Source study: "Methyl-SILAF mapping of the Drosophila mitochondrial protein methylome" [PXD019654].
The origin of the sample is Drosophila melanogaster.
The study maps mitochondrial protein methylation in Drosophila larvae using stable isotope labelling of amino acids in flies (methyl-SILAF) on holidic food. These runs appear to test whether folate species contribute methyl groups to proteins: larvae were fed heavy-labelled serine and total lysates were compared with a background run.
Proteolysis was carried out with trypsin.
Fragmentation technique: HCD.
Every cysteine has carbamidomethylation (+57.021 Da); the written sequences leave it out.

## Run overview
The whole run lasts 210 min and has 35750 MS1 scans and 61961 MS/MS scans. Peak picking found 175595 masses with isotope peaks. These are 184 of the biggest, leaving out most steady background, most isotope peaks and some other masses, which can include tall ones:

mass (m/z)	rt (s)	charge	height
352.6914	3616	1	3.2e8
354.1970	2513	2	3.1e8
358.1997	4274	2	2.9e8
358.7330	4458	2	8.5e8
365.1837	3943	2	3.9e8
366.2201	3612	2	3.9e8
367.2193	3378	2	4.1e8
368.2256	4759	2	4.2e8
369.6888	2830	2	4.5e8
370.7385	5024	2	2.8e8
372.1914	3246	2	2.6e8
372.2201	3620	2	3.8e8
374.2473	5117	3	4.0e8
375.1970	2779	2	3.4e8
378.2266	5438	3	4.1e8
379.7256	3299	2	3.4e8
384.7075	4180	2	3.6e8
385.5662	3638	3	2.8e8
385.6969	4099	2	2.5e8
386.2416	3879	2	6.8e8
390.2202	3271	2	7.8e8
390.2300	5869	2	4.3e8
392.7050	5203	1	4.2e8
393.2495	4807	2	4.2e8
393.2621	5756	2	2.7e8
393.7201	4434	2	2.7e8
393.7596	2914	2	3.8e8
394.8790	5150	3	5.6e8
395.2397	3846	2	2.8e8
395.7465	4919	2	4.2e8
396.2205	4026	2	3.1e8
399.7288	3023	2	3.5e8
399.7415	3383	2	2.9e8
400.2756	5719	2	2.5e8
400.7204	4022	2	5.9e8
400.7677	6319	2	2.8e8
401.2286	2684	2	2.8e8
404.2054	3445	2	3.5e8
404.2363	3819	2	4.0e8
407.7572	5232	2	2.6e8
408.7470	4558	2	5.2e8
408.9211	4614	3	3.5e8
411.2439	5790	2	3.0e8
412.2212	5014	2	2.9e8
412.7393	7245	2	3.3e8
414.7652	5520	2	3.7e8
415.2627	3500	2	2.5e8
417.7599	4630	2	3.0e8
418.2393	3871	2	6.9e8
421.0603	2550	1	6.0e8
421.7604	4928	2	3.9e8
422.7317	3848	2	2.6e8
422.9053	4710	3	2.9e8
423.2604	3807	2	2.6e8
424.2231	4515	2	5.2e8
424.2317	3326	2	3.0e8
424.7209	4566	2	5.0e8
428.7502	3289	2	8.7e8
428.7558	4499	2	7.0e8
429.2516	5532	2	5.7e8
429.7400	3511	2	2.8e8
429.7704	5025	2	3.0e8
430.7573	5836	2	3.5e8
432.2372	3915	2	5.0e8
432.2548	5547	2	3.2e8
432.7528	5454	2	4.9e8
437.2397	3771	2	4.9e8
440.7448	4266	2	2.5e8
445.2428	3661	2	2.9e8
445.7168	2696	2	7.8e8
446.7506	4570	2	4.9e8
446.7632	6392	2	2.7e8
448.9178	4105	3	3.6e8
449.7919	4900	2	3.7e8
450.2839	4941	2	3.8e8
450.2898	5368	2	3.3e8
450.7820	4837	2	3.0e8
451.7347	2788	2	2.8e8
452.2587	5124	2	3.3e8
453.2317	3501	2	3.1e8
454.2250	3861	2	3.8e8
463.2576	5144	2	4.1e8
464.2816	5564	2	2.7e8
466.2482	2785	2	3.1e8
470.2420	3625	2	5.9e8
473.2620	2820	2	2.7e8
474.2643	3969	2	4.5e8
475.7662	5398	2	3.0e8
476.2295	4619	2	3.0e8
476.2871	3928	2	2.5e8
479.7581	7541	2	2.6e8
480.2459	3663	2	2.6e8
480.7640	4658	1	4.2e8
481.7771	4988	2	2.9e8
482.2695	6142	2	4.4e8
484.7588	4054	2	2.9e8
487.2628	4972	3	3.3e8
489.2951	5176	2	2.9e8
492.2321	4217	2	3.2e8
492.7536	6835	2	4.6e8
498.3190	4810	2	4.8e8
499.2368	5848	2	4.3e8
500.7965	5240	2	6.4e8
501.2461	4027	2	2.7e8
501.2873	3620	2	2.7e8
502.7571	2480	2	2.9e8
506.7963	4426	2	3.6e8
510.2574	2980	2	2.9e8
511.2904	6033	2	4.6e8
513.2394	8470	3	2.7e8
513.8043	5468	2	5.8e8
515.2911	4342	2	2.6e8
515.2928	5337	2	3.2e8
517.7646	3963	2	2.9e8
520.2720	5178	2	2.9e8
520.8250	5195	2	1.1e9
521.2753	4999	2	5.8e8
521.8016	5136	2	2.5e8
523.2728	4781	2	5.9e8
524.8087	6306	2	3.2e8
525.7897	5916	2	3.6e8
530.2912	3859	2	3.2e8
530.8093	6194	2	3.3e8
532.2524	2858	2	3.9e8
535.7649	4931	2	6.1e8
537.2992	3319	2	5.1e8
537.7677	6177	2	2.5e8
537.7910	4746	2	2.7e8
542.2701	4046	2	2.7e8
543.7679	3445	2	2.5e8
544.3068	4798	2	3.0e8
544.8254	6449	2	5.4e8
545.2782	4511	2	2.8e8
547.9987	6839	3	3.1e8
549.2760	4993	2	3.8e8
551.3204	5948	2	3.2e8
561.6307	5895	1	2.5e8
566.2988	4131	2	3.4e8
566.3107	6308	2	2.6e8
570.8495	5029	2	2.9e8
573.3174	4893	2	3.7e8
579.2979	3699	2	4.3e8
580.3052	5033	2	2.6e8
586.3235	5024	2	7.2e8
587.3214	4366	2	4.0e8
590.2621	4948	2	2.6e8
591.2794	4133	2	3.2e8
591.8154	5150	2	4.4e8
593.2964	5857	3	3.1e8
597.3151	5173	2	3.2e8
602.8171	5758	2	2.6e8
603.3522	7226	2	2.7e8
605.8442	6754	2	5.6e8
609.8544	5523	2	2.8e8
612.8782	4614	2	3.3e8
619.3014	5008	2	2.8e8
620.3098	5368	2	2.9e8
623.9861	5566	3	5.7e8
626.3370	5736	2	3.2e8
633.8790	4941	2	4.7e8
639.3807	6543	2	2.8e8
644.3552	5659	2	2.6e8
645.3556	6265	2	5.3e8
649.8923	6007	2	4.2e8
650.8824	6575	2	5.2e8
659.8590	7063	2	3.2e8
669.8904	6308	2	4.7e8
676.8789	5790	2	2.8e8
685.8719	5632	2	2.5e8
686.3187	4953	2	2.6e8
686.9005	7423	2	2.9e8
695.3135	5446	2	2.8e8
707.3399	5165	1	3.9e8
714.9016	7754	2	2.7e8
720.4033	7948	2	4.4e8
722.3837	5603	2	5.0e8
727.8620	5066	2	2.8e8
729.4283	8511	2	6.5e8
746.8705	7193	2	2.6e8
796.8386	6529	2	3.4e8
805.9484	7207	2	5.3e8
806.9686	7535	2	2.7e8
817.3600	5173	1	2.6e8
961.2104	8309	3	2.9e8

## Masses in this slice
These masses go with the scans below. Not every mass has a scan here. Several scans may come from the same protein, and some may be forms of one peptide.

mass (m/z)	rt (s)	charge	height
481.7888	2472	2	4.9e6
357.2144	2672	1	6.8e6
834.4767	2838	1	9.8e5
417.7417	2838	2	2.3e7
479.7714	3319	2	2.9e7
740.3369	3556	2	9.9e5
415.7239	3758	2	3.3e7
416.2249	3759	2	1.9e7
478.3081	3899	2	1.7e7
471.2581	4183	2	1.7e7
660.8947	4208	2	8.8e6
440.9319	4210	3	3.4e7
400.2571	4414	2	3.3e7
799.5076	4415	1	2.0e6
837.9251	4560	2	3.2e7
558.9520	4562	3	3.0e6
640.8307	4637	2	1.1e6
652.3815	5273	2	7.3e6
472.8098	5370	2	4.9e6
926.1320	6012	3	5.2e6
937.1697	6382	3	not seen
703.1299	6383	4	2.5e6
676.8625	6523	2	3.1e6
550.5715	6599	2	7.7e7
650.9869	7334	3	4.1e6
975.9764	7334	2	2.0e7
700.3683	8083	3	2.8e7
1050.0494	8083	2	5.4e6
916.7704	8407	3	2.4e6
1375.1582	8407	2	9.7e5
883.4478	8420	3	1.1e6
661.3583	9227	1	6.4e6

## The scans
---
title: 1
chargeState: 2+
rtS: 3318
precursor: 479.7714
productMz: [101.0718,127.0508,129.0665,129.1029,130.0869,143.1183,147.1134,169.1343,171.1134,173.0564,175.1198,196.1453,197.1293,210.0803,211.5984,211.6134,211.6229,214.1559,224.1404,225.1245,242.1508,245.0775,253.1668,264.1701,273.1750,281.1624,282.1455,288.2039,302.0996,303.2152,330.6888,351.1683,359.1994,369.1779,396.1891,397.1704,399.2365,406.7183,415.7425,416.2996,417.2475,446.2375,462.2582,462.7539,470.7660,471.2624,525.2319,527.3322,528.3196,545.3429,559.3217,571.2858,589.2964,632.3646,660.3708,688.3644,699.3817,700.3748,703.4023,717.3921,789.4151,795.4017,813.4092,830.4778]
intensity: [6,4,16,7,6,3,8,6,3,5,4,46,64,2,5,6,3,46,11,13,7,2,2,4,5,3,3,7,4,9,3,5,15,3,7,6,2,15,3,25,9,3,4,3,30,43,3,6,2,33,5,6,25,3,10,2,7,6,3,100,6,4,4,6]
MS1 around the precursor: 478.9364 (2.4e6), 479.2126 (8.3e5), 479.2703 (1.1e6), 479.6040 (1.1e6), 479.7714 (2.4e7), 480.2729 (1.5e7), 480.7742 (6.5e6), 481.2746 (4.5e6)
Candidate sequences:
1) QIGDELRK [0.99]
Fragment matches: y6 at 717.3921, a2 at 214.1559, p-NH3(2+) at 471.2624, y4 at 545.3429, p-H2O(2+) at 470.7660, y3 at 416.2996, b7(2+) at 406.7183, y6(2+) at 359.1994, b2-NH3 at 225.1245, b2-H2O at 224.1404, y5 at 660.3708, y2 at 303.2152, y1 at 147.1134, y6-H2O at 699.3817, y1-H2O at 129.1029, b4-H2O at 396.1891, b2 at 242.1508, y1-NH3 at 130.0869, y7 at 830.4778, a1 at 101.0718, y4-H2O at 527.3322, b4-NH3 at 397.1704, int(GD) at 173.0564, y4(2+) at 273.1750, int(GDE) at 302.0996, y4-H2O(2+) at 264.1701, b7-NH3 at 795.4017, b5-H2O at 525.2319, y5(2+) at 330.6888, int(IG) at 171.1134, int(IG-CO) at 143.1183, b3-H2O at 281.1624, y7(2+) at 415.7425, b3-NH3 at 282.1455, int(ELR) at 399.2365, int(DE) at 245.0775, y4-NH3 at 528.3196

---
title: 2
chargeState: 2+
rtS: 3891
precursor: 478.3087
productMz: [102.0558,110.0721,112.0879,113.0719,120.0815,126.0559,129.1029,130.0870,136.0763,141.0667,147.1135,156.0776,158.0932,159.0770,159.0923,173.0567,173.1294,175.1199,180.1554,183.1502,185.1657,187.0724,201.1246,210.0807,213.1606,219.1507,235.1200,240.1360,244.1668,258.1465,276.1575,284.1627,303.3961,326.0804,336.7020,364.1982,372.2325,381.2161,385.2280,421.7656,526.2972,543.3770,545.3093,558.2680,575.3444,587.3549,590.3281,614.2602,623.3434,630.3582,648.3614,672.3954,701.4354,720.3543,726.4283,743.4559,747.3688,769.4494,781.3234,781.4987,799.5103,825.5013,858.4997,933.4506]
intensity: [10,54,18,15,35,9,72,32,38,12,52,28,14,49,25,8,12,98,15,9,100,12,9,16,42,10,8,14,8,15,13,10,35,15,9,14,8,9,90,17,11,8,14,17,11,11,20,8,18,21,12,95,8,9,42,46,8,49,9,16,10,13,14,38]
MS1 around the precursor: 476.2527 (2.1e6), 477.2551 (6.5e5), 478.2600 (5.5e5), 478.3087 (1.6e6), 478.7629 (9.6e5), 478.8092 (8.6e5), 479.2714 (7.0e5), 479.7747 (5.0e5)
Candidate sequences:
1) IVAEVLRR [0.95]
Fragment matches: a2 at 185.1657, y1 at 175.1199, y6 at 743.4559, y6-NH3 at 726.4283, b2 at 213.1606, imm(R-NH3) at 112.0879, y7(2+) at 421.7656, b7 at 781.4987, y1-NH3 at 158.0932, y7-NH3 at 825.5013, imm(E) at 102.0558, y4 at 543.3770, y6(2+) at 372.2325

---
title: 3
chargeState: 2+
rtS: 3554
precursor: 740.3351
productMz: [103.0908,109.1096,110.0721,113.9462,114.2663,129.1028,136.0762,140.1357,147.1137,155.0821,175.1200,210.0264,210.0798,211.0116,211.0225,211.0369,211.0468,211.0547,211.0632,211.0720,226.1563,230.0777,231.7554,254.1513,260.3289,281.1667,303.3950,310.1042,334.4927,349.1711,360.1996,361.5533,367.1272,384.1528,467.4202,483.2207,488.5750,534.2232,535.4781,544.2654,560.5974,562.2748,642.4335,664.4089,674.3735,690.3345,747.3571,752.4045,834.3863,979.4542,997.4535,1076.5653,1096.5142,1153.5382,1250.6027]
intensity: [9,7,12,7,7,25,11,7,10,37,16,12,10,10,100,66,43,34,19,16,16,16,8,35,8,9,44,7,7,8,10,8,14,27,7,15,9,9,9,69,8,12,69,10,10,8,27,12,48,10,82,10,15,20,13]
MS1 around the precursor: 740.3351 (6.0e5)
Candidate sequences:
1) DNPGVYSGQW(+15.99)QGR [0.90]
Fragment matches: y8 at 997.4535, y4-H2O at 544.2654, y7 at 834.3863, int(PGV) at 254.1513, b4 at 384.1528, y6 at 747.3571, y10 at 1153.5382, b2 at 230.0777, y1 at 175.1200, y9 at 1096.5142, b5 at 483.2207, b4-NH3 at 367.1272, y11 at 1250.6027, y4 at 562.2748, imm(Y) at 136.0762, y3 at 360.1996, y5 at 690.3345, b3-NH3 at 310.1042

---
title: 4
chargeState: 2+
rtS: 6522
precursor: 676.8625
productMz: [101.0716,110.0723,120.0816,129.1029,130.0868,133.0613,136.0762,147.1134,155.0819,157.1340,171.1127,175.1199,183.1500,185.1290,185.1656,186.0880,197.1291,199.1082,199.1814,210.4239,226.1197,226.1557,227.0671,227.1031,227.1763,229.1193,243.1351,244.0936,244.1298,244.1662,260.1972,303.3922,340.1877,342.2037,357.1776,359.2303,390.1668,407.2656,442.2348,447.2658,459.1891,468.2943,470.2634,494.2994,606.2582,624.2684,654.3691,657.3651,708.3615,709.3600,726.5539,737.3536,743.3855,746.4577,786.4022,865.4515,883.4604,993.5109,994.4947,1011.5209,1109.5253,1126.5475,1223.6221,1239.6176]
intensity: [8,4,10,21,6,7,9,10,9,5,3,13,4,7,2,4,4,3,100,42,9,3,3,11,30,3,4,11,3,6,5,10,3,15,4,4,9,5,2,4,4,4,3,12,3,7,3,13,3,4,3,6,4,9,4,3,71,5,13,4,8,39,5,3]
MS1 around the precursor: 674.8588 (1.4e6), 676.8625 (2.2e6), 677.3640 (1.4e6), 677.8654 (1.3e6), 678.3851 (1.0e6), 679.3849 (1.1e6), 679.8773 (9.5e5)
Candidate sequences:
1) LIDQPEYSFLK [0.99]
Fragment matches: a2 at 199.1814, y7 at 883.4604, y9 at 1126.5475, b2 at 227.1763, y1-H2O at 129.1029, b3 at 342.2037, y8-NH3 at 994.4947, y5 at 657.3651, y4 at 494.2994, int(PE) at 227.1031, int(DQ) at 244.0936, imm(F) at 120.0816, y1 at 147.1134, int(QP) at 226.1197, imm(Y) at 136.0762, int(PEY) at 390.1668, y9-NH3 at 1109.5253, imm(Q) at 101.0716, int(PEYSF) at 624.2684, y1-NH3 at 130.0868, int(PEYSFL) at 737.3536, y3 at 407.2656, y8-H2O at 993.5109, y2 at 260.1972, y6 at 786.4022, y8 at 1011.5209, int(IDQ) at 357.1776, b4 at 470.2634, y7-H2O at 865.4515, int(ID) at 229.1193, int(PE-CO) at 199.1082, y7(2+) at 442.2348

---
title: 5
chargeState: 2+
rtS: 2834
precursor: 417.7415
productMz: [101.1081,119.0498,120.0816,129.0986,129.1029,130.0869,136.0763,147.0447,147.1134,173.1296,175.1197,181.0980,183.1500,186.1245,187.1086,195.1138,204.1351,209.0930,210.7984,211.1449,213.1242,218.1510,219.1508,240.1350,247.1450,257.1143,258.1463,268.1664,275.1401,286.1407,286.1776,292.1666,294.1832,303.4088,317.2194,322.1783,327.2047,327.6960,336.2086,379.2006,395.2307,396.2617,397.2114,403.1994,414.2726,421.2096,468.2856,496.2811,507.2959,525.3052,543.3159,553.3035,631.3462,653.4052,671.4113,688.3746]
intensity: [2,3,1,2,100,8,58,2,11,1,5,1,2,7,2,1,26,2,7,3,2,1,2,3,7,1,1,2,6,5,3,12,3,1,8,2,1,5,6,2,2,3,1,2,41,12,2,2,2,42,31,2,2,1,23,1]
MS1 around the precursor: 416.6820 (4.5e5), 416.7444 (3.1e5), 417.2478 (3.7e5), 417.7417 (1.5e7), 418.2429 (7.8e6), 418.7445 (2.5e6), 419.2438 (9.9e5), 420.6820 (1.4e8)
Candidate sequences:
1) YKEPLGK [0.99]
Fragment matches: y1-H2O at 129.1029, imm(Y) at 136.0763, y5-H2O at 525.3052, y4 at 414.2726, y5 at 543.3159, y2 at 204.1351, y6 at 671.4113, b3 at 421.2096, b2 at 292.1666, y1 at 147.1134, y1-NH3 at 130.0869, y3 at 317.2194, y2-H2O at 186.1245, y6(2+) at 336.2086, b2-NH3 at 275.1401, y6-NH3(2+) at 327.6960, int(KE-H2O) at 240.1350, y4-H2O at 396.2617, int(PL) at 211.1449, b3-H2O at 403.1994, int(PL-CO) at 183.1500, int(PLG) at 268.1664, b5 at 631.3462, int(KEPL) at 468.2856, imm(K) at 101.1081, y2-NH3 at 187.1086, int(EPLG) at 397.2114, y6-H2O at 653.4052, b6 at 688.3746, int(KE) at 258.1463, y6-H2O(2+) at 327.2047

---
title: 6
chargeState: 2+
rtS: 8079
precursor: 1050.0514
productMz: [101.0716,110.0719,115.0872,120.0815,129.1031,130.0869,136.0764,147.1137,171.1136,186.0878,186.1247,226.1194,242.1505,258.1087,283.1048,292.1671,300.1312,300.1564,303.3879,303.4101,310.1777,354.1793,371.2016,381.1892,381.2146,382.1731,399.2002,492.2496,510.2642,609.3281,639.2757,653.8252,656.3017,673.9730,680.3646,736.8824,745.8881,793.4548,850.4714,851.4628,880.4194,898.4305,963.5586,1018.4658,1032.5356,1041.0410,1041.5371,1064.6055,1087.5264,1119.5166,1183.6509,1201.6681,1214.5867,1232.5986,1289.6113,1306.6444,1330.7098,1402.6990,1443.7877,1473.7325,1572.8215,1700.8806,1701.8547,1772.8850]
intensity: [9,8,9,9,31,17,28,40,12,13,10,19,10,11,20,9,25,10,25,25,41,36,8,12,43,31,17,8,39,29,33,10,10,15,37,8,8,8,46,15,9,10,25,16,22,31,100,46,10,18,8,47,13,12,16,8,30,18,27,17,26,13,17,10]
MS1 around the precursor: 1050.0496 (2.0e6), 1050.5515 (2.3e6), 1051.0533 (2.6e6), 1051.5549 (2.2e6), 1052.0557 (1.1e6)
Candidate sequences:
1) QGNVQELEHTIGLAVEAYK [0.99]
Fragment matches: p-NH3(2+) at 1041.5371, y11 at 1201.6681, y8 at 850.4714, y10 at 1064.6055, y3 at 381.2146, y2 at 310.1777, y1 at 147.1137, y4 at 510.2642, y6 at 680.3646, b6-NH3 at 639.2757, p-H2O(2+) at 1041.0410, b4-NH3 at 382.1731, y1-H2O at 129.1031, y12 at 1330.7098, y5 at 609.3281, imm(Y) at 136.0764, y13 at 1443.7877, y14 at 1572.8215, b3 at 300.1312, y9 at 963.5586, b3-NH3 at 283.1048, b10-NH3 at 1119.5166, b13-NH3 at 1402.6990, y1-NH3 at 130.0869, b16-NH3 at 1701.8547, b4 at 399.2002, b14-NH3 at 1473.7325, b9-NH3 at 1018.4658, b12-NH3 at 1289.6113, y15 at 1700.8806, b2 at 186.0878, b11-NH3 at 1232.5986, int(IG) at 171.1136, b4-H2O at 381.1892, int(QE) at 258.1087, b6 at 656.3017, b8 at 898.4305, b17-NH3 at 1772.8850, b12(2+) at 653.8252, int(GLA) at 242.1505, int(AVE) at 300.1564, a1 at 101.0716, b8-H2O at 880.4194, y2-H2O at 292.1671, b14(2+) at 745.8881, b14-H2O(2+) at 736.8824, imm(H) at 110.0719, b12 at 1306.6444, y4-H2O at 492.2496, y11-H2O at 1183.6509, y7 at 793.4548

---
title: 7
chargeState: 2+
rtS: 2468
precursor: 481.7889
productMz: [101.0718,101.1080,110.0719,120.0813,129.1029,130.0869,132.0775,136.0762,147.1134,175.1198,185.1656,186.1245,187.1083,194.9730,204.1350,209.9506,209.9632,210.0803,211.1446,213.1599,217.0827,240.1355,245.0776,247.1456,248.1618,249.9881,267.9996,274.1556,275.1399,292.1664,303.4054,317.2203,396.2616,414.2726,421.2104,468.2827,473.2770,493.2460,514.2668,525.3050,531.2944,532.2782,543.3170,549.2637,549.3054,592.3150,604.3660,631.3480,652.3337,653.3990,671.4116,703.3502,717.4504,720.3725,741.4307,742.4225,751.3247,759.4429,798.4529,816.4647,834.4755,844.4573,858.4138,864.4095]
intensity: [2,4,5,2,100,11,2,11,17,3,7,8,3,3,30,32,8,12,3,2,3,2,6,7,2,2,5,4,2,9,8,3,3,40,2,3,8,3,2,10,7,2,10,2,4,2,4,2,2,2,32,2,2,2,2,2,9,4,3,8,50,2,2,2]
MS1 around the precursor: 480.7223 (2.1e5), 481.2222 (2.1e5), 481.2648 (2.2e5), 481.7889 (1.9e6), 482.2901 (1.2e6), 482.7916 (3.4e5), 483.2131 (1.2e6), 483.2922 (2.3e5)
Against scan 5, this peptide measures about 128.09 Da heavier. Recurring here: that scan's y1, y2, y3, y4, y5 and y6. Shifted by that mass: that scan's b3 to 549.3054 (b4 here), b5 to 759.4429 (b6 here), b6 to 816.4647 (b7 here).
Candidate sequences:
1) KYKEPLGK [0.99]
Fragment matches: y1-H2O at 129.1029, y7 at 834.4755, y4 at 414.2726, y6 at 671.4116, y2 at 204.1350, y1 at 147.1134, y1-NH3 at 130.0869, imm(Y) at 136.0762, y5 at 543.3170, y5-H2O at 525.3050, b2 at 292.1664, p-NH3(2+) at 473.2770, b7 at 816.4647, y2-H2O at 186.1245, b4-H2O at 531.2944, b6 at 759.4429, a1 at 101.1080, b4 at 549.3054, b2-H2O at 274.1556, int(KEPL) at 468.2827, y4-H2O at 396.2616, int(PL) at 211.1446, y2-NH3 at 187.1083, b7-H2O at 798.4529, y3 at 317.2203, b6-NH3 at 742.4225, b6-H2O at 741.4307, y6-H2O at 653.3990, int(YKE) at 421.2104, b2-NH3 at 275.1399, b4-NH3 at 532.2782

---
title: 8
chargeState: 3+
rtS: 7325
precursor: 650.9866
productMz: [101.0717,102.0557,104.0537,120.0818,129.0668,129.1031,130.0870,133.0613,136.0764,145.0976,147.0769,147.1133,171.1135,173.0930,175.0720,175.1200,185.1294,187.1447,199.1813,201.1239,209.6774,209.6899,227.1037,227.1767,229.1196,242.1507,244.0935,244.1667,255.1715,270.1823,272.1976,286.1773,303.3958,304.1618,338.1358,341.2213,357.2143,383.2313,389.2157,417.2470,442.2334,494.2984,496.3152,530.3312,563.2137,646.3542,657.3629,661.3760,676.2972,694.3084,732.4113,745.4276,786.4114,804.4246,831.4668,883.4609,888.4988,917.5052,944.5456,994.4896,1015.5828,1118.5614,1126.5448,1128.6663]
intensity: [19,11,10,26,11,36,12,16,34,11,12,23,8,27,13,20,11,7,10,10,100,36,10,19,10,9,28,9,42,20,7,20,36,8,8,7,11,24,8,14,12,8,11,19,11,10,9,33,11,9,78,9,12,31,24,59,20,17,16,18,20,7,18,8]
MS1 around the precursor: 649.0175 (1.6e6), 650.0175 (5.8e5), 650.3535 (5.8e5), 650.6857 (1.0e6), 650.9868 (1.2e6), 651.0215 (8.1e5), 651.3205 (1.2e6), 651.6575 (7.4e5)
Relative to scan 4, the neutral mass is about 598.23 Da heavier. Shared peaks include that scan's y1, y4, y5, y6, y7, y7(2+) and y9.
Candidate sequences:
1) SSSSSYLIDQPEYSFLK [0.90]
Fragment matches: y7 at 883.4609, y1-H2O at 129.1031, imm(Y) at 136.0764, b3-H2O at 244.0935, imm(F) at 120.0818, y1 at 147.1133, imm(Q) at 101.0717, y8-NH3 at 994.4896, y9 at 1126.5448, b2 at 175.0720, a2 at 147.0769, y7(2+) at 442.2334, y6 at 786.4114, y1-NH3 at 130.0870, imm(E) at 102.0557, b7-H2O at 694.3084, y5 at 657.3629, int(SSY) at 338.1358, y4 at 494.2984

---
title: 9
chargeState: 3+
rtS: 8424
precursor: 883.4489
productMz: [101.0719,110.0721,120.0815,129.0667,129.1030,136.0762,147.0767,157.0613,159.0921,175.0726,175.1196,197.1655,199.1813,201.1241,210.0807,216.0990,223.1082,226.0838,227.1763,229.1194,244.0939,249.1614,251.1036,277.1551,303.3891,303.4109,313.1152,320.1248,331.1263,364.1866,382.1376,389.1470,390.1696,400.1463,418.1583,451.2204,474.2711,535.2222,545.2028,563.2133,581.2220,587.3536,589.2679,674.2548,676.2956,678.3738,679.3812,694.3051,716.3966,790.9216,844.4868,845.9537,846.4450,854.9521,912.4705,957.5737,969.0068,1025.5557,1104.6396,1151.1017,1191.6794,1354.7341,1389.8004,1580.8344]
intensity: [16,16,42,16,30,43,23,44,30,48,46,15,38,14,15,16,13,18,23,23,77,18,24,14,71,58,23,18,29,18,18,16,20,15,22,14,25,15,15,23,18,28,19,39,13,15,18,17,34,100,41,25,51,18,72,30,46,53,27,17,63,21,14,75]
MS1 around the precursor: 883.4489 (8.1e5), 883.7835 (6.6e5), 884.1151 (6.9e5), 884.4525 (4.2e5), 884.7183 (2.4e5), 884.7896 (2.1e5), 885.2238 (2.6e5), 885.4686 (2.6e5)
Against scan 8, the neutral mass is about 697.39 Da heavier. Recurring here: that scan's b2. Shifted by that mass, divided by the ion's charge: scan 8's y1 to 844.4868 (y7 here), y4 to 1191.6794 (y10 here), y5 to 1354.7341 (y11 here), y7 to 1580.8344 (y13 here), y7(2+) to 790.9216 (y13(2+) here).
Candidate sequences:
1) SSSSSYLIDQPEYSFLKELGLER [0.99]
Fragment matches: y13(2+) at 790.9216, b3-H2O at 244.0939, y13 at 1580.8344, y15(2+) at 912.4705, y10 at 1191.6794, y17(2+) at 1025.5557, y14-NH3(2+) at 846.4450, b2 at 175.0726, y1 at 175.1196, y16(2+) at 969.0068, b2-H2O at 157.0613, imm(Y) at 136.0762, imm(F) at 120.0815, y7 at 844.4868, int(LI-CO) at 199.1813, y6 at 716.3966, y8 at 957.5737, b4-H2O at 331.1263, y5 at 587.3536, y9 at 1104.6396, y4 at 474.2711, y14-H2O(2+) at 845.9537, int(SY) at 251.1036, int(ID) at 229.1194, int(LI) at 227.1763, a2 at 147.0767, b5-H2O at 418.1583, y11 at 1354.7341, int(PEY) at 390.1696, int(SYL) at 364.1866, int(YL-CO) at 249.1614, y14(2+) at 854.9521, b6-H2O at 581.2220, b7-H2O at 694.3051, imm(Q) at 101.0719, int(YL) at 277.1551, int(SSYL) at 451.2204, int(ID-CO) at 201.1241, int(SY-CO) at 223.1082

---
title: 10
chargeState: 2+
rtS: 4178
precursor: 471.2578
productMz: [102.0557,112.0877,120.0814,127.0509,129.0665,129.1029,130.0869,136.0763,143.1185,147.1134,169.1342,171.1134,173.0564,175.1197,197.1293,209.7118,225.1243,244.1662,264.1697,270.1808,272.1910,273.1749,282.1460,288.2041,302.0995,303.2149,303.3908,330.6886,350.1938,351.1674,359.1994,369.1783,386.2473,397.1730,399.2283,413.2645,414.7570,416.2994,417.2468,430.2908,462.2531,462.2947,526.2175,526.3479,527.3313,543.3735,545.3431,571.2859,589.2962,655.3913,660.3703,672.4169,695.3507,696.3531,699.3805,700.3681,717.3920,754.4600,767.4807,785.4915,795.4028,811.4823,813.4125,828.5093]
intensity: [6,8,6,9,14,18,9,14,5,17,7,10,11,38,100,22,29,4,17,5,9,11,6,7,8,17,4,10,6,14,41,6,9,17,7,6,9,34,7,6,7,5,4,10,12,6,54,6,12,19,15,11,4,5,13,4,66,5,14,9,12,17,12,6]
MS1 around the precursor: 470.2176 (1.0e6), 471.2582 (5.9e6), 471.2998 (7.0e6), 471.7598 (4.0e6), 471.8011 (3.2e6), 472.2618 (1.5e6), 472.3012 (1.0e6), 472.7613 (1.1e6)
Relative to scan 1, this peptide measures about 17.03 Da lighter. Recurring here: that scan's y2, y3, y4, y4(2+), y5, y5(2+), y6 and y6(2+). Moved by the same mass: that scan's b2 to 225.1243.
Candidate sequences:
1) (-17.03)-QIGDELRK [0.99]
Fragment matches: a2 at 197.1293, y6 at 717.3920, y4 at 545.3431, y6(2+) at 359.1994, y3 at 416.2994, b2 at 225.1243, y1-H2O at 129.1029, y4-H2O(2+) at 264.1697, y2 at 303.2149, y1 at 147.1134, b4 at 397.1730, y5 at 660.3703, y6-H2O at 699.3805, y4-H2O at 527.3313, b7 at 795.4028, y4(2+) at 273.1749, int(GD) at 173.0564, y5(2+) at 330.6886, y1-NH3 at 130.0869, int(GDE) at 302.0995, imm(R-NH3) at 112.0877, p-H2O(2+) at 462.2531, a4 at 369.1783, b3 at 282.1460, imm(E) at 102.0557, y6-H2O(2+) at 350.1938, y6-NH3 at 700.3681, b5 at 526.2175
Probably co-isolated: LGVEIVRR [z=2] - b2 at 171.1134, y1 at 175.1197, b3 at 270.1808, b4 at 399.2283, y3 at 430.2908, y4 at 543.3735, y5 at 672.4169, b7 at 767.4807, y7 at 828.5093

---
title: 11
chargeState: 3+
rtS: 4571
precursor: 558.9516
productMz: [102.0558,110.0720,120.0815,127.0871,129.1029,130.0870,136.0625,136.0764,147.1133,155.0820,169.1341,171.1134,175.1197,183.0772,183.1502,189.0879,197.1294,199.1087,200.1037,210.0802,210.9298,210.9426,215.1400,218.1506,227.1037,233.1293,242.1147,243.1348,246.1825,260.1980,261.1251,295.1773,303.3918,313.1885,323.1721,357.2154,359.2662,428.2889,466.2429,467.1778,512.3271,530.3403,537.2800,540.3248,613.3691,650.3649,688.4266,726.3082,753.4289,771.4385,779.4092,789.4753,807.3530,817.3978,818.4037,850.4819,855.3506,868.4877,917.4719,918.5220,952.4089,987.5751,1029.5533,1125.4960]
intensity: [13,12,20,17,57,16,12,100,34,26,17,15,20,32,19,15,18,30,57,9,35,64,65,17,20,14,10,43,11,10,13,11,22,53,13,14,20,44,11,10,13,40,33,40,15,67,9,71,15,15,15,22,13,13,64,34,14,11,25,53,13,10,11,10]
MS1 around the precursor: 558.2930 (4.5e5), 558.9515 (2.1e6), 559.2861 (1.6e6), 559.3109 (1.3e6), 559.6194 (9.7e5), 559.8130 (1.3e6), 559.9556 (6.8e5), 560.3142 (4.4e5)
Candidate sequences:
1) GPSVTSYDPGTGQPIAK [0.99]
Fragment matches: imm(Y) at 136.0764, y1-H2O at 129.1029, y4 at 428.2889, y9-H2O at 850.4819, y1 at 147.1133, b2 at 155.0820, y2 at 218.1506, a2 at 127.0871, y1-NH3 at 130.0870, y8 at 771.4385, y8-H2O at 753.4289, y6 at 613.3691, b8 at 807.3530, b4-H2O at 323.1721, y9 at 868.4877, int(TSYD) at 467.1778, b3 at 242.1147

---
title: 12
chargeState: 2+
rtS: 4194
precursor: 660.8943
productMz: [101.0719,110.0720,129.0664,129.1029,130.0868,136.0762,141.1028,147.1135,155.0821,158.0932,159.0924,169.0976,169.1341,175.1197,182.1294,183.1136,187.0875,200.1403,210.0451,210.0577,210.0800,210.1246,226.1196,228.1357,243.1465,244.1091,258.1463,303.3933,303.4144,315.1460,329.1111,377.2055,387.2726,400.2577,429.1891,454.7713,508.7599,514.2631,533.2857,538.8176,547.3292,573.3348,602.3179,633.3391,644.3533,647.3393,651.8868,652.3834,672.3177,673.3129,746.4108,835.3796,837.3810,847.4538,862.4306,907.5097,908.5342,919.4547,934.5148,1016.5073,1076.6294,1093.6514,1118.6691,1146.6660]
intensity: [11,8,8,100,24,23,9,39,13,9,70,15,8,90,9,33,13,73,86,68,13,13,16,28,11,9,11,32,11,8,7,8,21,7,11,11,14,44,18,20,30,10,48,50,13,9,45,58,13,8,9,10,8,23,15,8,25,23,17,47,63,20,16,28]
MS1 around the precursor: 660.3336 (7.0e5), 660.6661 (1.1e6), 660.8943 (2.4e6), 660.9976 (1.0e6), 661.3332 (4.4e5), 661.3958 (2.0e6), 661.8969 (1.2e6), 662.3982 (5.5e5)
Candidate sequences:
1) QVPAPVRGEIVR [0.90]
Fragment matches: y1 at 175.1197, a2 at 200.1403, y10-NH3 at 1076.6294, p-NH3(2+) at 652.3834, p-H2O(2+) at 651.8868, y10(2+) at 547.3292, b11 at 1146.6660, b2 at 228.1357, y8-NH3 at 908.5342, y3 at 387.2726, y10 at 1093.6514, y10-NH3(2+) at 538.8176, b9 at 934.5148, a11 at 1118.6691, b2-H2O at 210.1246, y8-NH3(2+) at 454.7713, a1 at 101.0719, y5 at 573.3348, y1-NH3 at 158.0932

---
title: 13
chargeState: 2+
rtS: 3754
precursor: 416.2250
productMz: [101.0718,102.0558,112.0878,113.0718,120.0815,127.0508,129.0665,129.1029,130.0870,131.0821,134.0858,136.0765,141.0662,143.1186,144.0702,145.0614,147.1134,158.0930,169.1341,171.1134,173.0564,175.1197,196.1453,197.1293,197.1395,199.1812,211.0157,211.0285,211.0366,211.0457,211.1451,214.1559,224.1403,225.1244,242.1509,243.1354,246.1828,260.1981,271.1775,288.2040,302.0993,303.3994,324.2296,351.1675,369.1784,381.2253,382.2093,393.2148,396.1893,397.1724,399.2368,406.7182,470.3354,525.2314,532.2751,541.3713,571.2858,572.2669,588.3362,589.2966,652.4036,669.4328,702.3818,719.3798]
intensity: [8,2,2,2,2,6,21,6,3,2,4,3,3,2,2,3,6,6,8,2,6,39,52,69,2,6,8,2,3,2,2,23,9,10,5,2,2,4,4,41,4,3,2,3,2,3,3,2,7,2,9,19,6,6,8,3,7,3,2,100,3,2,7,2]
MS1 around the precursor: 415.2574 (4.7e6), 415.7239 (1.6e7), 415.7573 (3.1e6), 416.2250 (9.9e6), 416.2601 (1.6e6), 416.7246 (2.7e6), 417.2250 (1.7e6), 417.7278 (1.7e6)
Candidate sequences:
1) QIGDELR selected as M+1 [0.99]
Fragment matches: y5 at 589.2966, y2 at 288.2040, y1 at 175.1197, a2 at 214.1559, p-H2O(2+) at 406.7182, b2-NH3 at 225.1244, b2-H2O at 224.1403, y3-H2O at 399.2368, y4 at 532.2751, a1 at 101.0718, y6 at 702.3818, b4-H2O at 396.1893, y5-H2O at 571.2858, int(GD) at 173.0564, y1-NH3 at 158.0930, b5-H2O at 525.2314, b2 at 242.1509, a3 at 271.1775, int(GDE) at 302.0993, y5-NH3 at 572.2669, int(GD-CO) at 145.0614, imm(R-NH3) at 112.0878, int(IG-CO) at 143.1186, b4-NH3 at 397.1724, int(IG) at 171.1134, int(EL) at 243.1354, imm(E) at 102.0558

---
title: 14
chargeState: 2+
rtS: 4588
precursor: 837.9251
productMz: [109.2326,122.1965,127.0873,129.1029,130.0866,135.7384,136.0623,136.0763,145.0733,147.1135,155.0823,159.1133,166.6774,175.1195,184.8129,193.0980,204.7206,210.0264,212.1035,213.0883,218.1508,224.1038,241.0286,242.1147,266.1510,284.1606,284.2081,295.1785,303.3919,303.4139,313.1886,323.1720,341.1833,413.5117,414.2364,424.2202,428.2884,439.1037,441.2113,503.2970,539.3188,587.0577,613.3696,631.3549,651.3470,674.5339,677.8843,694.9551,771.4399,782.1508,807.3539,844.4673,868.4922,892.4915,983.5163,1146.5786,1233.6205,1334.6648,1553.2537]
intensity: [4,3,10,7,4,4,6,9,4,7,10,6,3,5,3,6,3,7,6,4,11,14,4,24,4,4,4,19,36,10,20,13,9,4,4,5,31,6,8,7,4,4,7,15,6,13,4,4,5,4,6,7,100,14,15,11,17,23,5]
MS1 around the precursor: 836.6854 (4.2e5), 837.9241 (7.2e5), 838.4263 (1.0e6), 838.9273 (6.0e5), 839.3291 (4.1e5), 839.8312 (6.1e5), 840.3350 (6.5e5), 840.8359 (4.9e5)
Same neutral mass as scan 11, at another charge and at about the same time. The peaks in common include scan 11's b3, b8, y1, y2, y4, y6, y8 and y9.
Candidate sequences:
1) GPSVTSYDPGTGQPIAK [0.99]
Fragment matches: y9 at 868.4922, y4 at 428.2884, b3 at 242.1147, y13 at 1334.6648, a4 at 313.1886, y12 at 1233.6205, y10 at 983.5163, b3-H2O at 224.1038, b4-H2O at 323.1720, y11 at 1146.5786, y2 at 218.1508, b2 at 155.0823, a2 at 127.0873, imm(Y) at 136.0763, b4 at 341.1833, int(PGTGQ) at 441.2113, y1-H2O at 129.1029, y6 at 613.3696, y1 at 147.1135, b8 at 807.3539, b5-H2O at 424.2202, y8 at 771.4399, int(DP) at 213.0883, y1-NH3 at 130.0866, y5-NH3 at 539.3188, int(PSV) at 284.1606, int(PSV-H2O) at 266.1510

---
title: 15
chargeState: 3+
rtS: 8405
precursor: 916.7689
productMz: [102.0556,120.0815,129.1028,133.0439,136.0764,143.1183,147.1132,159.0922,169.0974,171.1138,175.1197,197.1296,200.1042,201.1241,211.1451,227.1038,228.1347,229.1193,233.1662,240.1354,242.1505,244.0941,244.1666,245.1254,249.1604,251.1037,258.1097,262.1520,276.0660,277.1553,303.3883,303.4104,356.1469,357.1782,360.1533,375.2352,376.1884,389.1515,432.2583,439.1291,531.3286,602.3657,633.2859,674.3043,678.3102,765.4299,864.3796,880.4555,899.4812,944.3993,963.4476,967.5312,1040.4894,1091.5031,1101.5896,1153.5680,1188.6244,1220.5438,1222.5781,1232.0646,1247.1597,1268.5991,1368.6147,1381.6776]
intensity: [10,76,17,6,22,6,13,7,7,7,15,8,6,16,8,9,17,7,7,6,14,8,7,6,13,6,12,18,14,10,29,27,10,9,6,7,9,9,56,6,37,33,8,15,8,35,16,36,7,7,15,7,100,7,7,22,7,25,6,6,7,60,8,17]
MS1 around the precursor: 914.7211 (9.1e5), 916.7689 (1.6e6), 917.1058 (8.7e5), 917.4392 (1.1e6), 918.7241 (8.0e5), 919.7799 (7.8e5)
Candidate sequences:
1) IYSEGQGEVQEFIDICDYAVGLSR [0.99]
Fragment matches: y9 at 1040.4894, imm(F) at 120.0815, y11 at 1268.5991, y4 at 432.2583, y5 at 531.3286, y8 at 880.4555, y7 at 765.4299, y6 at 602.3657, b11 at 1220.5438, y10 at 1153.5680, imm(Y) at 136.0764, y2 at 262.1520, y12 at 1381.6776, int(VQ) at 228.1347, int(LS) at 201.1241, b8 at 864.3796, b9 at 963.4476, y1 at 175.1197, int(CD) at 276.0660, a2 at 249.1604, int(QE) at 258.1097, b2 at 277.1553, imm(E) at 102.0556, int(FID) at 376.1884, int(DIC) at 389.1515, int(EVQ) at 357.1782, b6 at 678.3102, y3 at 375.2352, b10 at 1091.5031, int(AV) at 171.1138, int(EV) at 229.1193, int(CDY) at 439.1291, imm(C(cam)) at 133.0439, int(YS) at 251.1037, y2-NH3 at 245.1254, int(AV-CO) at 143.1183

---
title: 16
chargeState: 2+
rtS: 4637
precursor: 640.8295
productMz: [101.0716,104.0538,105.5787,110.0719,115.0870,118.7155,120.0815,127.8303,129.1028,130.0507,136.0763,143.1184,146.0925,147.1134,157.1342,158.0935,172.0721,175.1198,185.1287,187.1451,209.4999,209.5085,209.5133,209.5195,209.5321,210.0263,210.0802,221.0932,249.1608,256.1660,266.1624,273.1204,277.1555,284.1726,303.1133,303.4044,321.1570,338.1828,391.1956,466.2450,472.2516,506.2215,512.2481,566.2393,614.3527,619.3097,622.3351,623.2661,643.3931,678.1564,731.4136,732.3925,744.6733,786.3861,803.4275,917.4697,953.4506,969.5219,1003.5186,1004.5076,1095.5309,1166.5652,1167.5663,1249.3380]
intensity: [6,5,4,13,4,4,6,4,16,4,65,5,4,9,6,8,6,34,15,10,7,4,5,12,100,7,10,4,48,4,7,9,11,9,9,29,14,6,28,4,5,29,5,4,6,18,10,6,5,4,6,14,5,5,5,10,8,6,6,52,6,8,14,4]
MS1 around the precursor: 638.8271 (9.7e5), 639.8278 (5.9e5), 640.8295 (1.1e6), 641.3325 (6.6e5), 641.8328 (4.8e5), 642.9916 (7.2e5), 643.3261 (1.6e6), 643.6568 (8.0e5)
Candidate sequences:
1) IYSGQLIN(+0.98)SER [0.99]
Fragment matches: imm(Y) at 136.0763, y9 at 1004.5076, a2 at 249.1608, y1 at 175.1198, y4 at 506.2215, y3 at 391.1956, y5 at 619.3097, y6 at 732.3925, y10 at 1167.5663, b2 at 277.1555, y8 at 917.4697, int(SGQ) at 273.1204, y1-NH3 at 158.0935, imm(Q) at 101.0716

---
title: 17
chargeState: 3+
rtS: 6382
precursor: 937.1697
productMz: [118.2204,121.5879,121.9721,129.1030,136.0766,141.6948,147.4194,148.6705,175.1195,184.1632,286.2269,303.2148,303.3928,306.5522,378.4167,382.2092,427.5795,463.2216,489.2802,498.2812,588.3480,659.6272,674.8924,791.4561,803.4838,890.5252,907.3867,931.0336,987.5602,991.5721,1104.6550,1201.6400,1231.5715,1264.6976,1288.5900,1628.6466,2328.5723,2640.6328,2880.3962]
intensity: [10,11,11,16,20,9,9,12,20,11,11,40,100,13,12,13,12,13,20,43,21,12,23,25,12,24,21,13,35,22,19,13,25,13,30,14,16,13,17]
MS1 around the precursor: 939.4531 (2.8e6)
Candidate sequences:
1) RNNLPPVVTLCQGGTDVGQTLVADKR selected as M+1 [0.98]
Fragment matches: b4 at 498.2812, y2 at 303.2148, y9 at 987.5602, b7 at 791.4561, b8 at 890.5252, b9 at 991.5721, y5 at 588.3480, y1 at 175.1195, y4 at 489.2802, b10 at 1104.6550, b11 at 1264.6976

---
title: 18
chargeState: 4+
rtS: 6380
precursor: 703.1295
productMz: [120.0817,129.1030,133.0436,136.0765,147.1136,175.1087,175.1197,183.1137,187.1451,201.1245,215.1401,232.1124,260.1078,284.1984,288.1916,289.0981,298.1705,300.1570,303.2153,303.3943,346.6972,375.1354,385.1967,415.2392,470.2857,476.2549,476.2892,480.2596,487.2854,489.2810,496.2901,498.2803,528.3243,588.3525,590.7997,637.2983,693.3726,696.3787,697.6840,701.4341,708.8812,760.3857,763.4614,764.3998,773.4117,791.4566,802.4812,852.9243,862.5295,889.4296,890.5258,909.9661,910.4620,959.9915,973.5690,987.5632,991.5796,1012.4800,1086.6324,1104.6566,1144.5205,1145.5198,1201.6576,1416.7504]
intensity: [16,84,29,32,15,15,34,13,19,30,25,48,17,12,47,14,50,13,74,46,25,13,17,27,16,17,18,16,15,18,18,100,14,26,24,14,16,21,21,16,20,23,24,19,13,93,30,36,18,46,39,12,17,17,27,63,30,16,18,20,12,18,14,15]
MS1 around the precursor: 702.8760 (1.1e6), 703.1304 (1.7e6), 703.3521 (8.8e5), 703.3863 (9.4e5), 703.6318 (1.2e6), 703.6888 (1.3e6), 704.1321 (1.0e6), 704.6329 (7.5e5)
Candidate sequences:
1) RNNLPPVVTLCQGGTDVGQTLVADKR selected as M+1 [0.99]
Fragment matches: b4 at 498.2803, b7 at 791.4566, y2 at 303.2153, y9 at 987.5632, b5(2+) at 298.1705, b8 at 890.5258, y16(2+) at 852.9243, y1 at 175.1197, int(VT) at 201.1245, y7 at 802.4812, b9 at 991.5796, imm(C(cam)) at 133.0436, b9-H2O at 973.5690, y5 at 588.3525, b6(2+) at 346.6972, int(TL) at 215.1401, a7 at 763.4614, b10 at 1104.6566, y14(2+) at 708.8812, int(TL-CO) at 187.1451, y15-NH3(2+) at 764.3998, b9(2+) at 496.2901, y4 at 489.2810, a8 at 862.5295, y10 at 1086.6324, b3 at 385.1967, y18(2+) at 959.9915, y6 at 701.4341, a4 at 470.2857, y14 at 1416.7504, b9-H2O(2+) at 487.2854, int(CQ) at 289.0981, y11 at 1201.6576, int(VT-H2O) at 183.1137, int(LVA) at 284.1984

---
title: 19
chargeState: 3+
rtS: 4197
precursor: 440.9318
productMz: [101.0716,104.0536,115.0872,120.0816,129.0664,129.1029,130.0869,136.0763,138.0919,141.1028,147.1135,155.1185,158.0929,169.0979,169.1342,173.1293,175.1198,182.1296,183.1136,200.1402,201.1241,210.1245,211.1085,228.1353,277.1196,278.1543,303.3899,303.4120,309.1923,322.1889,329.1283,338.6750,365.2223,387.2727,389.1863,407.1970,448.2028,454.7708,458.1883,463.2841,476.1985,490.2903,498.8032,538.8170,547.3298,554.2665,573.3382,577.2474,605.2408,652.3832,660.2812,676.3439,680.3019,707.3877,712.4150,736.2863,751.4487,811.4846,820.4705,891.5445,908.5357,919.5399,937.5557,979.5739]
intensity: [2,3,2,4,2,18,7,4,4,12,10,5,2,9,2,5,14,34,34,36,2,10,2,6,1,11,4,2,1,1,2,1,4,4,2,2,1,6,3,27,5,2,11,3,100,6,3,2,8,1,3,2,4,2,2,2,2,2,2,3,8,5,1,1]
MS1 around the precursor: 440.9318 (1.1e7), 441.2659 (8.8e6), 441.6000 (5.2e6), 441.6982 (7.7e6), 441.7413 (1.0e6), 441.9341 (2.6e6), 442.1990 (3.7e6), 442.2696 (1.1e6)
The same neutral mass as scan 12, in a different charge state and at about the same time. The peaks in common include that scan's b2, y1, y3, y5 and y10(2+).
Candidate sequences:
1) QVPAPVRGEIVR [0.99]
Fragment matches: y10(2+) at 547.3298, a2 at 200.1402, y8(2+) at 463.2841, y1 at 175.1198, int(PA-CO) at 141.1028, y9(2+) at 498.8032, b2-H2O at 210.1245, int(PA) at 169.0979, y8-NH3 at 908.5357, y8-NH3(2+) at 454.7708, b2 at 228.1353, y3 at 387.2727, y6(2+) at 365.2223, y10-NH3(2+) at 538.8170, y5 at 573.3382, b2-NH3 at 211.1085, a1 at 101.0716, y9-NH3(2+) at 490.2903, y1-NH3 at 158.0929, y6-NH3 at 712.4150, y7-NH3 at 811.4846, int(PVRGEI) at 652.3832, y9-NH3 at 979.5739

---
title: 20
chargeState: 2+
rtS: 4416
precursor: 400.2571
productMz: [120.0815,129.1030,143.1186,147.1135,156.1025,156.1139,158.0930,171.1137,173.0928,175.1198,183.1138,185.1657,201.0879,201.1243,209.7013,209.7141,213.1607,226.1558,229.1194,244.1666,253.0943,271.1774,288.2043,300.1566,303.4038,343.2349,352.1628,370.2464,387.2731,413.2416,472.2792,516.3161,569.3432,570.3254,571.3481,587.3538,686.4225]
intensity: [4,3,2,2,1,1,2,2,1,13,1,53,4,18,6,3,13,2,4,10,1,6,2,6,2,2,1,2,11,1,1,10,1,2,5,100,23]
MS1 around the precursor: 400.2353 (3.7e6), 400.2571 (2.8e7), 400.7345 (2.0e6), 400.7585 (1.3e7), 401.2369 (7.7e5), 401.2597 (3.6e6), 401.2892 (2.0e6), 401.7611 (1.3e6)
Relative to scan 2, this peptide measures about 156.10 Da lighter. The peaks in common include that scan's b2 and y1. Moved by the same mass: scan 2's y4 to 387.2731 (y3 here), y6 to 587.3538 (y5 here).
Candidate sequences:
1) IVAEVLR [0.99]
Fragment matches: y5 at 587.3538, a2 at 185.1657, y6 at 686.4225, int(EV-CO) at 201.1243, b2 at 213.1607, y1 at 175.1198, y3 at 387.2731, y4 at 516.3161, int(VAE) at 300.1566, y2-NH3 at 271.1774, int(AE) at 201.0879, int(EV) at 229.1194, y3-NH3 at 370.2464, y1-NH3 at 158.0930, y2 at 288.2043, y5-NH3 at 570.3254, int(VA-CO) at 143.1186, int(VA) at 171.1137, int(AE-CO) at 173.0928, b4 at 413.2416, y5-H2O at 569.3432

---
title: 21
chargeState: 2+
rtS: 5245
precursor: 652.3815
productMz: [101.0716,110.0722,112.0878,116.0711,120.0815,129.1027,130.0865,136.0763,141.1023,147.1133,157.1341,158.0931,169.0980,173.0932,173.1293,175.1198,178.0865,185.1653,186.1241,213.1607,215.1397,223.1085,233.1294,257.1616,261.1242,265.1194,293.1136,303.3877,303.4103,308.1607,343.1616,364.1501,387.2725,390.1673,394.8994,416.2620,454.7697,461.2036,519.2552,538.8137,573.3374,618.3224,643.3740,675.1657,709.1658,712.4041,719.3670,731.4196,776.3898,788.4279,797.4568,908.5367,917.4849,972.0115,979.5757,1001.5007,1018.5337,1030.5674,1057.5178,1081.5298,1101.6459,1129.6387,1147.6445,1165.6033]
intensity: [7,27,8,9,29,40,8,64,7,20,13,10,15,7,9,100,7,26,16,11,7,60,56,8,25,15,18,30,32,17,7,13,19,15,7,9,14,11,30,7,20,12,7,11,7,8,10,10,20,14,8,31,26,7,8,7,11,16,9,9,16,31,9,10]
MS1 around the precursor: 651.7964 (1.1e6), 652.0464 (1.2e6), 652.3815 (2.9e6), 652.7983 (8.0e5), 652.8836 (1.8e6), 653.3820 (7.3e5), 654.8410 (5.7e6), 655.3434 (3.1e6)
Compared with scan 19, the neutral mass is about 17.03 Da lighter. Shared peaks include scan 19's y1, y3 and y5.
Candidate sequences:
1) (-17.03)-QVPAPVRGEIVR [0.99]
Fragment matches: y1 at 175.1198, b11 at 1129.6387, y8-NH3 at 908.5367, b9 at 917.4849, y5 at 573.3374, y3 at 387.2725, b3 at 308.1607, a11 at 1101.6459, b10 at 1030.5674, y8-NH3(2+) at 454.7697, b7 at 731.4196, y1-NH3 at 158.0931, y6-NH3 at 712.4041, y2-NH3 at 257.1616, imm(R-NH3) at 112.0878, y9-NH3 at 979.5757, p-H2O(2+) at 643.3740, imm(Q) at 101.0716, y10-NH3(2+) at 538.8137

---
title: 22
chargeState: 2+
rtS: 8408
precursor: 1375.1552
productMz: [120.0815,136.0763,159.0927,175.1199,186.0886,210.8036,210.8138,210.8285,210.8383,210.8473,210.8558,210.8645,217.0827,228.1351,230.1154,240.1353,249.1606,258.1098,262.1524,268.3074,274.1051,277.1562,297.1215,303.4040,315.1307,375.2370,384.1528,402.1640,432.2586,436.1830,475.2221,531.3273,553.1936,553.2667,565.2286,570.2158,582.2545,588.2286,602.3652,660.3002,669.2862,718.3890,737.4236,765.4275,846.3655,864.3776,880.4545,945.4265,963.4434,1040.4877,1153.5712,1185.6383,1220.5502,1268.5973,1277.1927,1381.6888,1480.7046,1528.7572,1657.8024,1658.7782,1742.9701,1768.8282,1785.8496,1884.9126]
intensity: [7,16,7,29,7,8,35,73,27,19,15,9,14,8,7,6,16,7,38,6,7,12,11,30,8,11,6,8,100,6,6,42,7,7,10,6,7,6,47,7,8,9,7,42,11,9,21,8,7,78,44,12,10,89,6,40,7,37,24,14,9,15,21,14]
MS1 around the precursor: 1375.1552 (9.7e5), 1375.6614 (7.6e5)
Candidate sequences:
1) IYSEGQGEVQEFIDICDYAVGLSR selected as M+1 [0.99]
Fragment matches: y4 at 432.2586, y11 at 1268.5973, y9 at 1040.4877, y6 at 602.3652, y10 at 1153.5712, y5 at 531.3273, y7 at 765.4275, y12 at 1381.6888, y2 at 262.1524, y13 at 1528.7572, y1 at 175.1199, y14 at 1657.8024, y15 at 1785.8496, y8 at 880.4545, a2 at 249.1606, imm(Y) at 136.0763, y15-NH3 at 1768.8282, int(SE) at 217.0827, y16 at 1884.9126, b2 at 277.1562, int(EGQ-H2O) at 297.1215, y3 at 375.2370, b8-H2O at 846.3655, b11 at 1220.5502, b8 at 864.3776, int(SEGQ) at 402.1640, int(VQ) at 228.1351, int(EGQ) at 315.1307, b6-H2O at 660.3002, imm(F) at 120.0815, int(QE) at 258.1098, int(GQ) at 186.0886, int(QE-CO) at 230.1154, b13 at 1480.7046, int(SEG) at 274.1051, b9 at 963.4434, b4-H2O at 475.2221

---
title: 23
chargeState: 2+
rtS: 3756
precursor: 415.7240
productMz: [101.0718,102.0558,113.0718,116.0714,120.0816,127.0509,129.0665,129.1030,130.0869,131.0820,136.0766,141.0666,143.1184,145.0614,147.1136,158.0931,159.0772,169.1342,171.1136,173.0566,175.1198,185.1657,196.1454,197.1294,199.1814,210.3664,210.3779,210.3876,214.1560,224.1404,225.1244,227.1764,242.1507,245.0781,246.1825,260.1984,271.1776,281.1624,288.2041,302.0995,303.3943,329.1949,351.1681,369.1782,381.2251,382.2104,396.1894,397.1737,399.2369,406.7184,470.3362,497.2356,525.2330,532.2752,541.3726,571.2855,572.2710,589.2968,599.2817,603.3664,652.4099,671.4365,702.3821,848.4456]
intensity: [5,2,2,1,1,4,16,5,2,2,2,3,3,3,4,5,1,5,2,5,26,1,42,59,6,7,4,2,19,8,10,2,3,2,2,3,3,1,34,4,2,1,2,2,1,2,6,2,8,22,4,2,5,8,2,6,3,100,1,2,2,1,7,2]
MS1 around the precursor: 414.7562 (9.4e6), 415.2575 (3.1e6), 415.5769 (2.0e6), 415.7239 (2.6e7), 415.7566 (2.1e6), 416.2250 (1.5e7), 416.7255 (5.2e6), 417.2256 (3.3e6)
Against scan 1, the neutral mass is about 128.09 Da lighter. Recurring here: scan 1's b2. Shifted by that mass: that scan's y2 to 175.1198 (y1 here), y3 to 288.2041 (y2 here), y5 to 532.2752 (y4 here), y6 to 589.2968 (y5 here), y7 to 702.3821 (y6 here).
Candidate sequences:
1) QIGDELR [0.90]
Fragment matches: y5 at 589.2968, y2 at 288.2041, y1 at 175.1198, p-H2O(2+) at 406.7184, a2 at 214.1560, b2-NH3 at 225.1244, y4 at 532.2752, b2-H2O at 224.1404, y3-H2O at 399.2369, y6 at 702.3821, b4-H2O at 396.1894, y5-H2O at 571.2855, b5-H2O at 525.2330, a1 at 101.0718, y1-NH3 at 158.0931, int(GD) at 173.0566, int(GDE) at 302.0995, a3 at 271.1776, y5-NH3 at 572.2710, b2 at 242.1507, int(IG-CO) at 143.1184, int(GD-CO) at 145.0614, int(IG) at 171.1136, int(DE) at 245.0781, b4-NH3 at 397.1737, imm(E) at 102.0558, b3-H2O at 281.1624

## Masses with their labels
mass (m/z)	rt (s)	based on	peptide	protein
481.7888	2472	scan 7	KYKEPLGK	Aldh7A1
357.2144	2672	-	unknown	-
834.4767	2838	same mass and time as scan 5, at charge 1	YKEPLGK	Aldh7A1
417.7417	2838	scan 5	YKEPLGK	Aldh7A1
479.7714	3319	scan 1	QIGDELRK	Aldh7A1
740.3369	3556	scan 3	DNPGVYSGQW(+15.99)QGR	Aldh7A1
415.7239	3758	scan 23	QIGDELR	Aldh7A1
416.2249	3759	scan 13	QIGDELR selected as M+1	Aldh7A1
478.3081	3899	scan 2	IVAEVLRR	Aldh7A1
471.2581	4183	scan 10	(-17.03)-QIGDELRK	Aldh7A1
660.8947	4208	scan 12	QVPAPVRGEIVR	Aldh7A1
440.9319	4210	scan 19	QVPAPVRGEIVR	Aldh7A1
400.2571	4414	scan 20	IVAEVLR	Aldh7A1
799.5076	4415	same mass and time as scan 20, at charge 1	IVAEVLR	Aldh7A1
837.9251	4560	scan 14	GPSVTSYDPGTGQPIAK	Aldh7A1
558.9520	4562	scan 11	GPSVTSYDPGTGQPIAK	Aldh7A1
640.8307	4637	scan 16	IYSGQLIN(+0.98)SER	Aldh7A1
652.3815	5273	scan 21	(-17.03)-QVPAPVRGEIVR	Aldh7A1
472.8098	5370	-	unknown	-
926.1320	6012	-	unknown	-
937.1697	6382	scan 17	RNNLPPVVTLCQGGTDVGQTLVADKR selected as M+1	Aldh7A1
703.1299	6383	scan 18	RNNLPPVVTLCQGGTDVGQTLVADKR selected as M+1	Aldh7A1
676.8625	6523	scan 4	LIDQPEYSFLK	Aldh7A1
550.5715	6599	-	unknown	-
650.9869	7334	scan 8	SSSSSYLIDQPEYSFLK	Aldh7A1
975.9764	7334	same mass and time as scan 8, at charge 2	SSSSSYLIDQPEYSFLK	Aldh7A1
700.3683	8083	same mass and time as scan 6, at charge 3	QGNVQELEHTIGLAVEAYK	Aldh7A1
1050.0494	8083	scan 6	QGNVQELEHTIGLAVEAYK	Aldh7A1
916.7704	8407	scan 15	IYSEGQGEVQEFIDICDYAVGLSR	Aldh7A1
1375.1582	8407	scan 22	IYSEGQGEVQEFIDICDYAVGLSR selected as M+1	Aldh7A1
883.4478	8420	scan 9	SSSSSYLIDQPEYSFLKELGLER	Aldh7A1
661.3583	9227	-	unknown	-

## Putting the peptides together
- Scans 1, 2, 3, 4, 5, 6, 7, 8, 9, 10, 11, 12, 13, 14, 15, 16, 17, 18, 19, 20, 21, 22 and 23: 16 peptides of aldehyde dehydrogenase (NAD(+)) (Aldh7A1, Q8SXQ1). These scans cover residues 25-77, 80-98, 102-128, 137-171 and 231-263 of its 540 residues.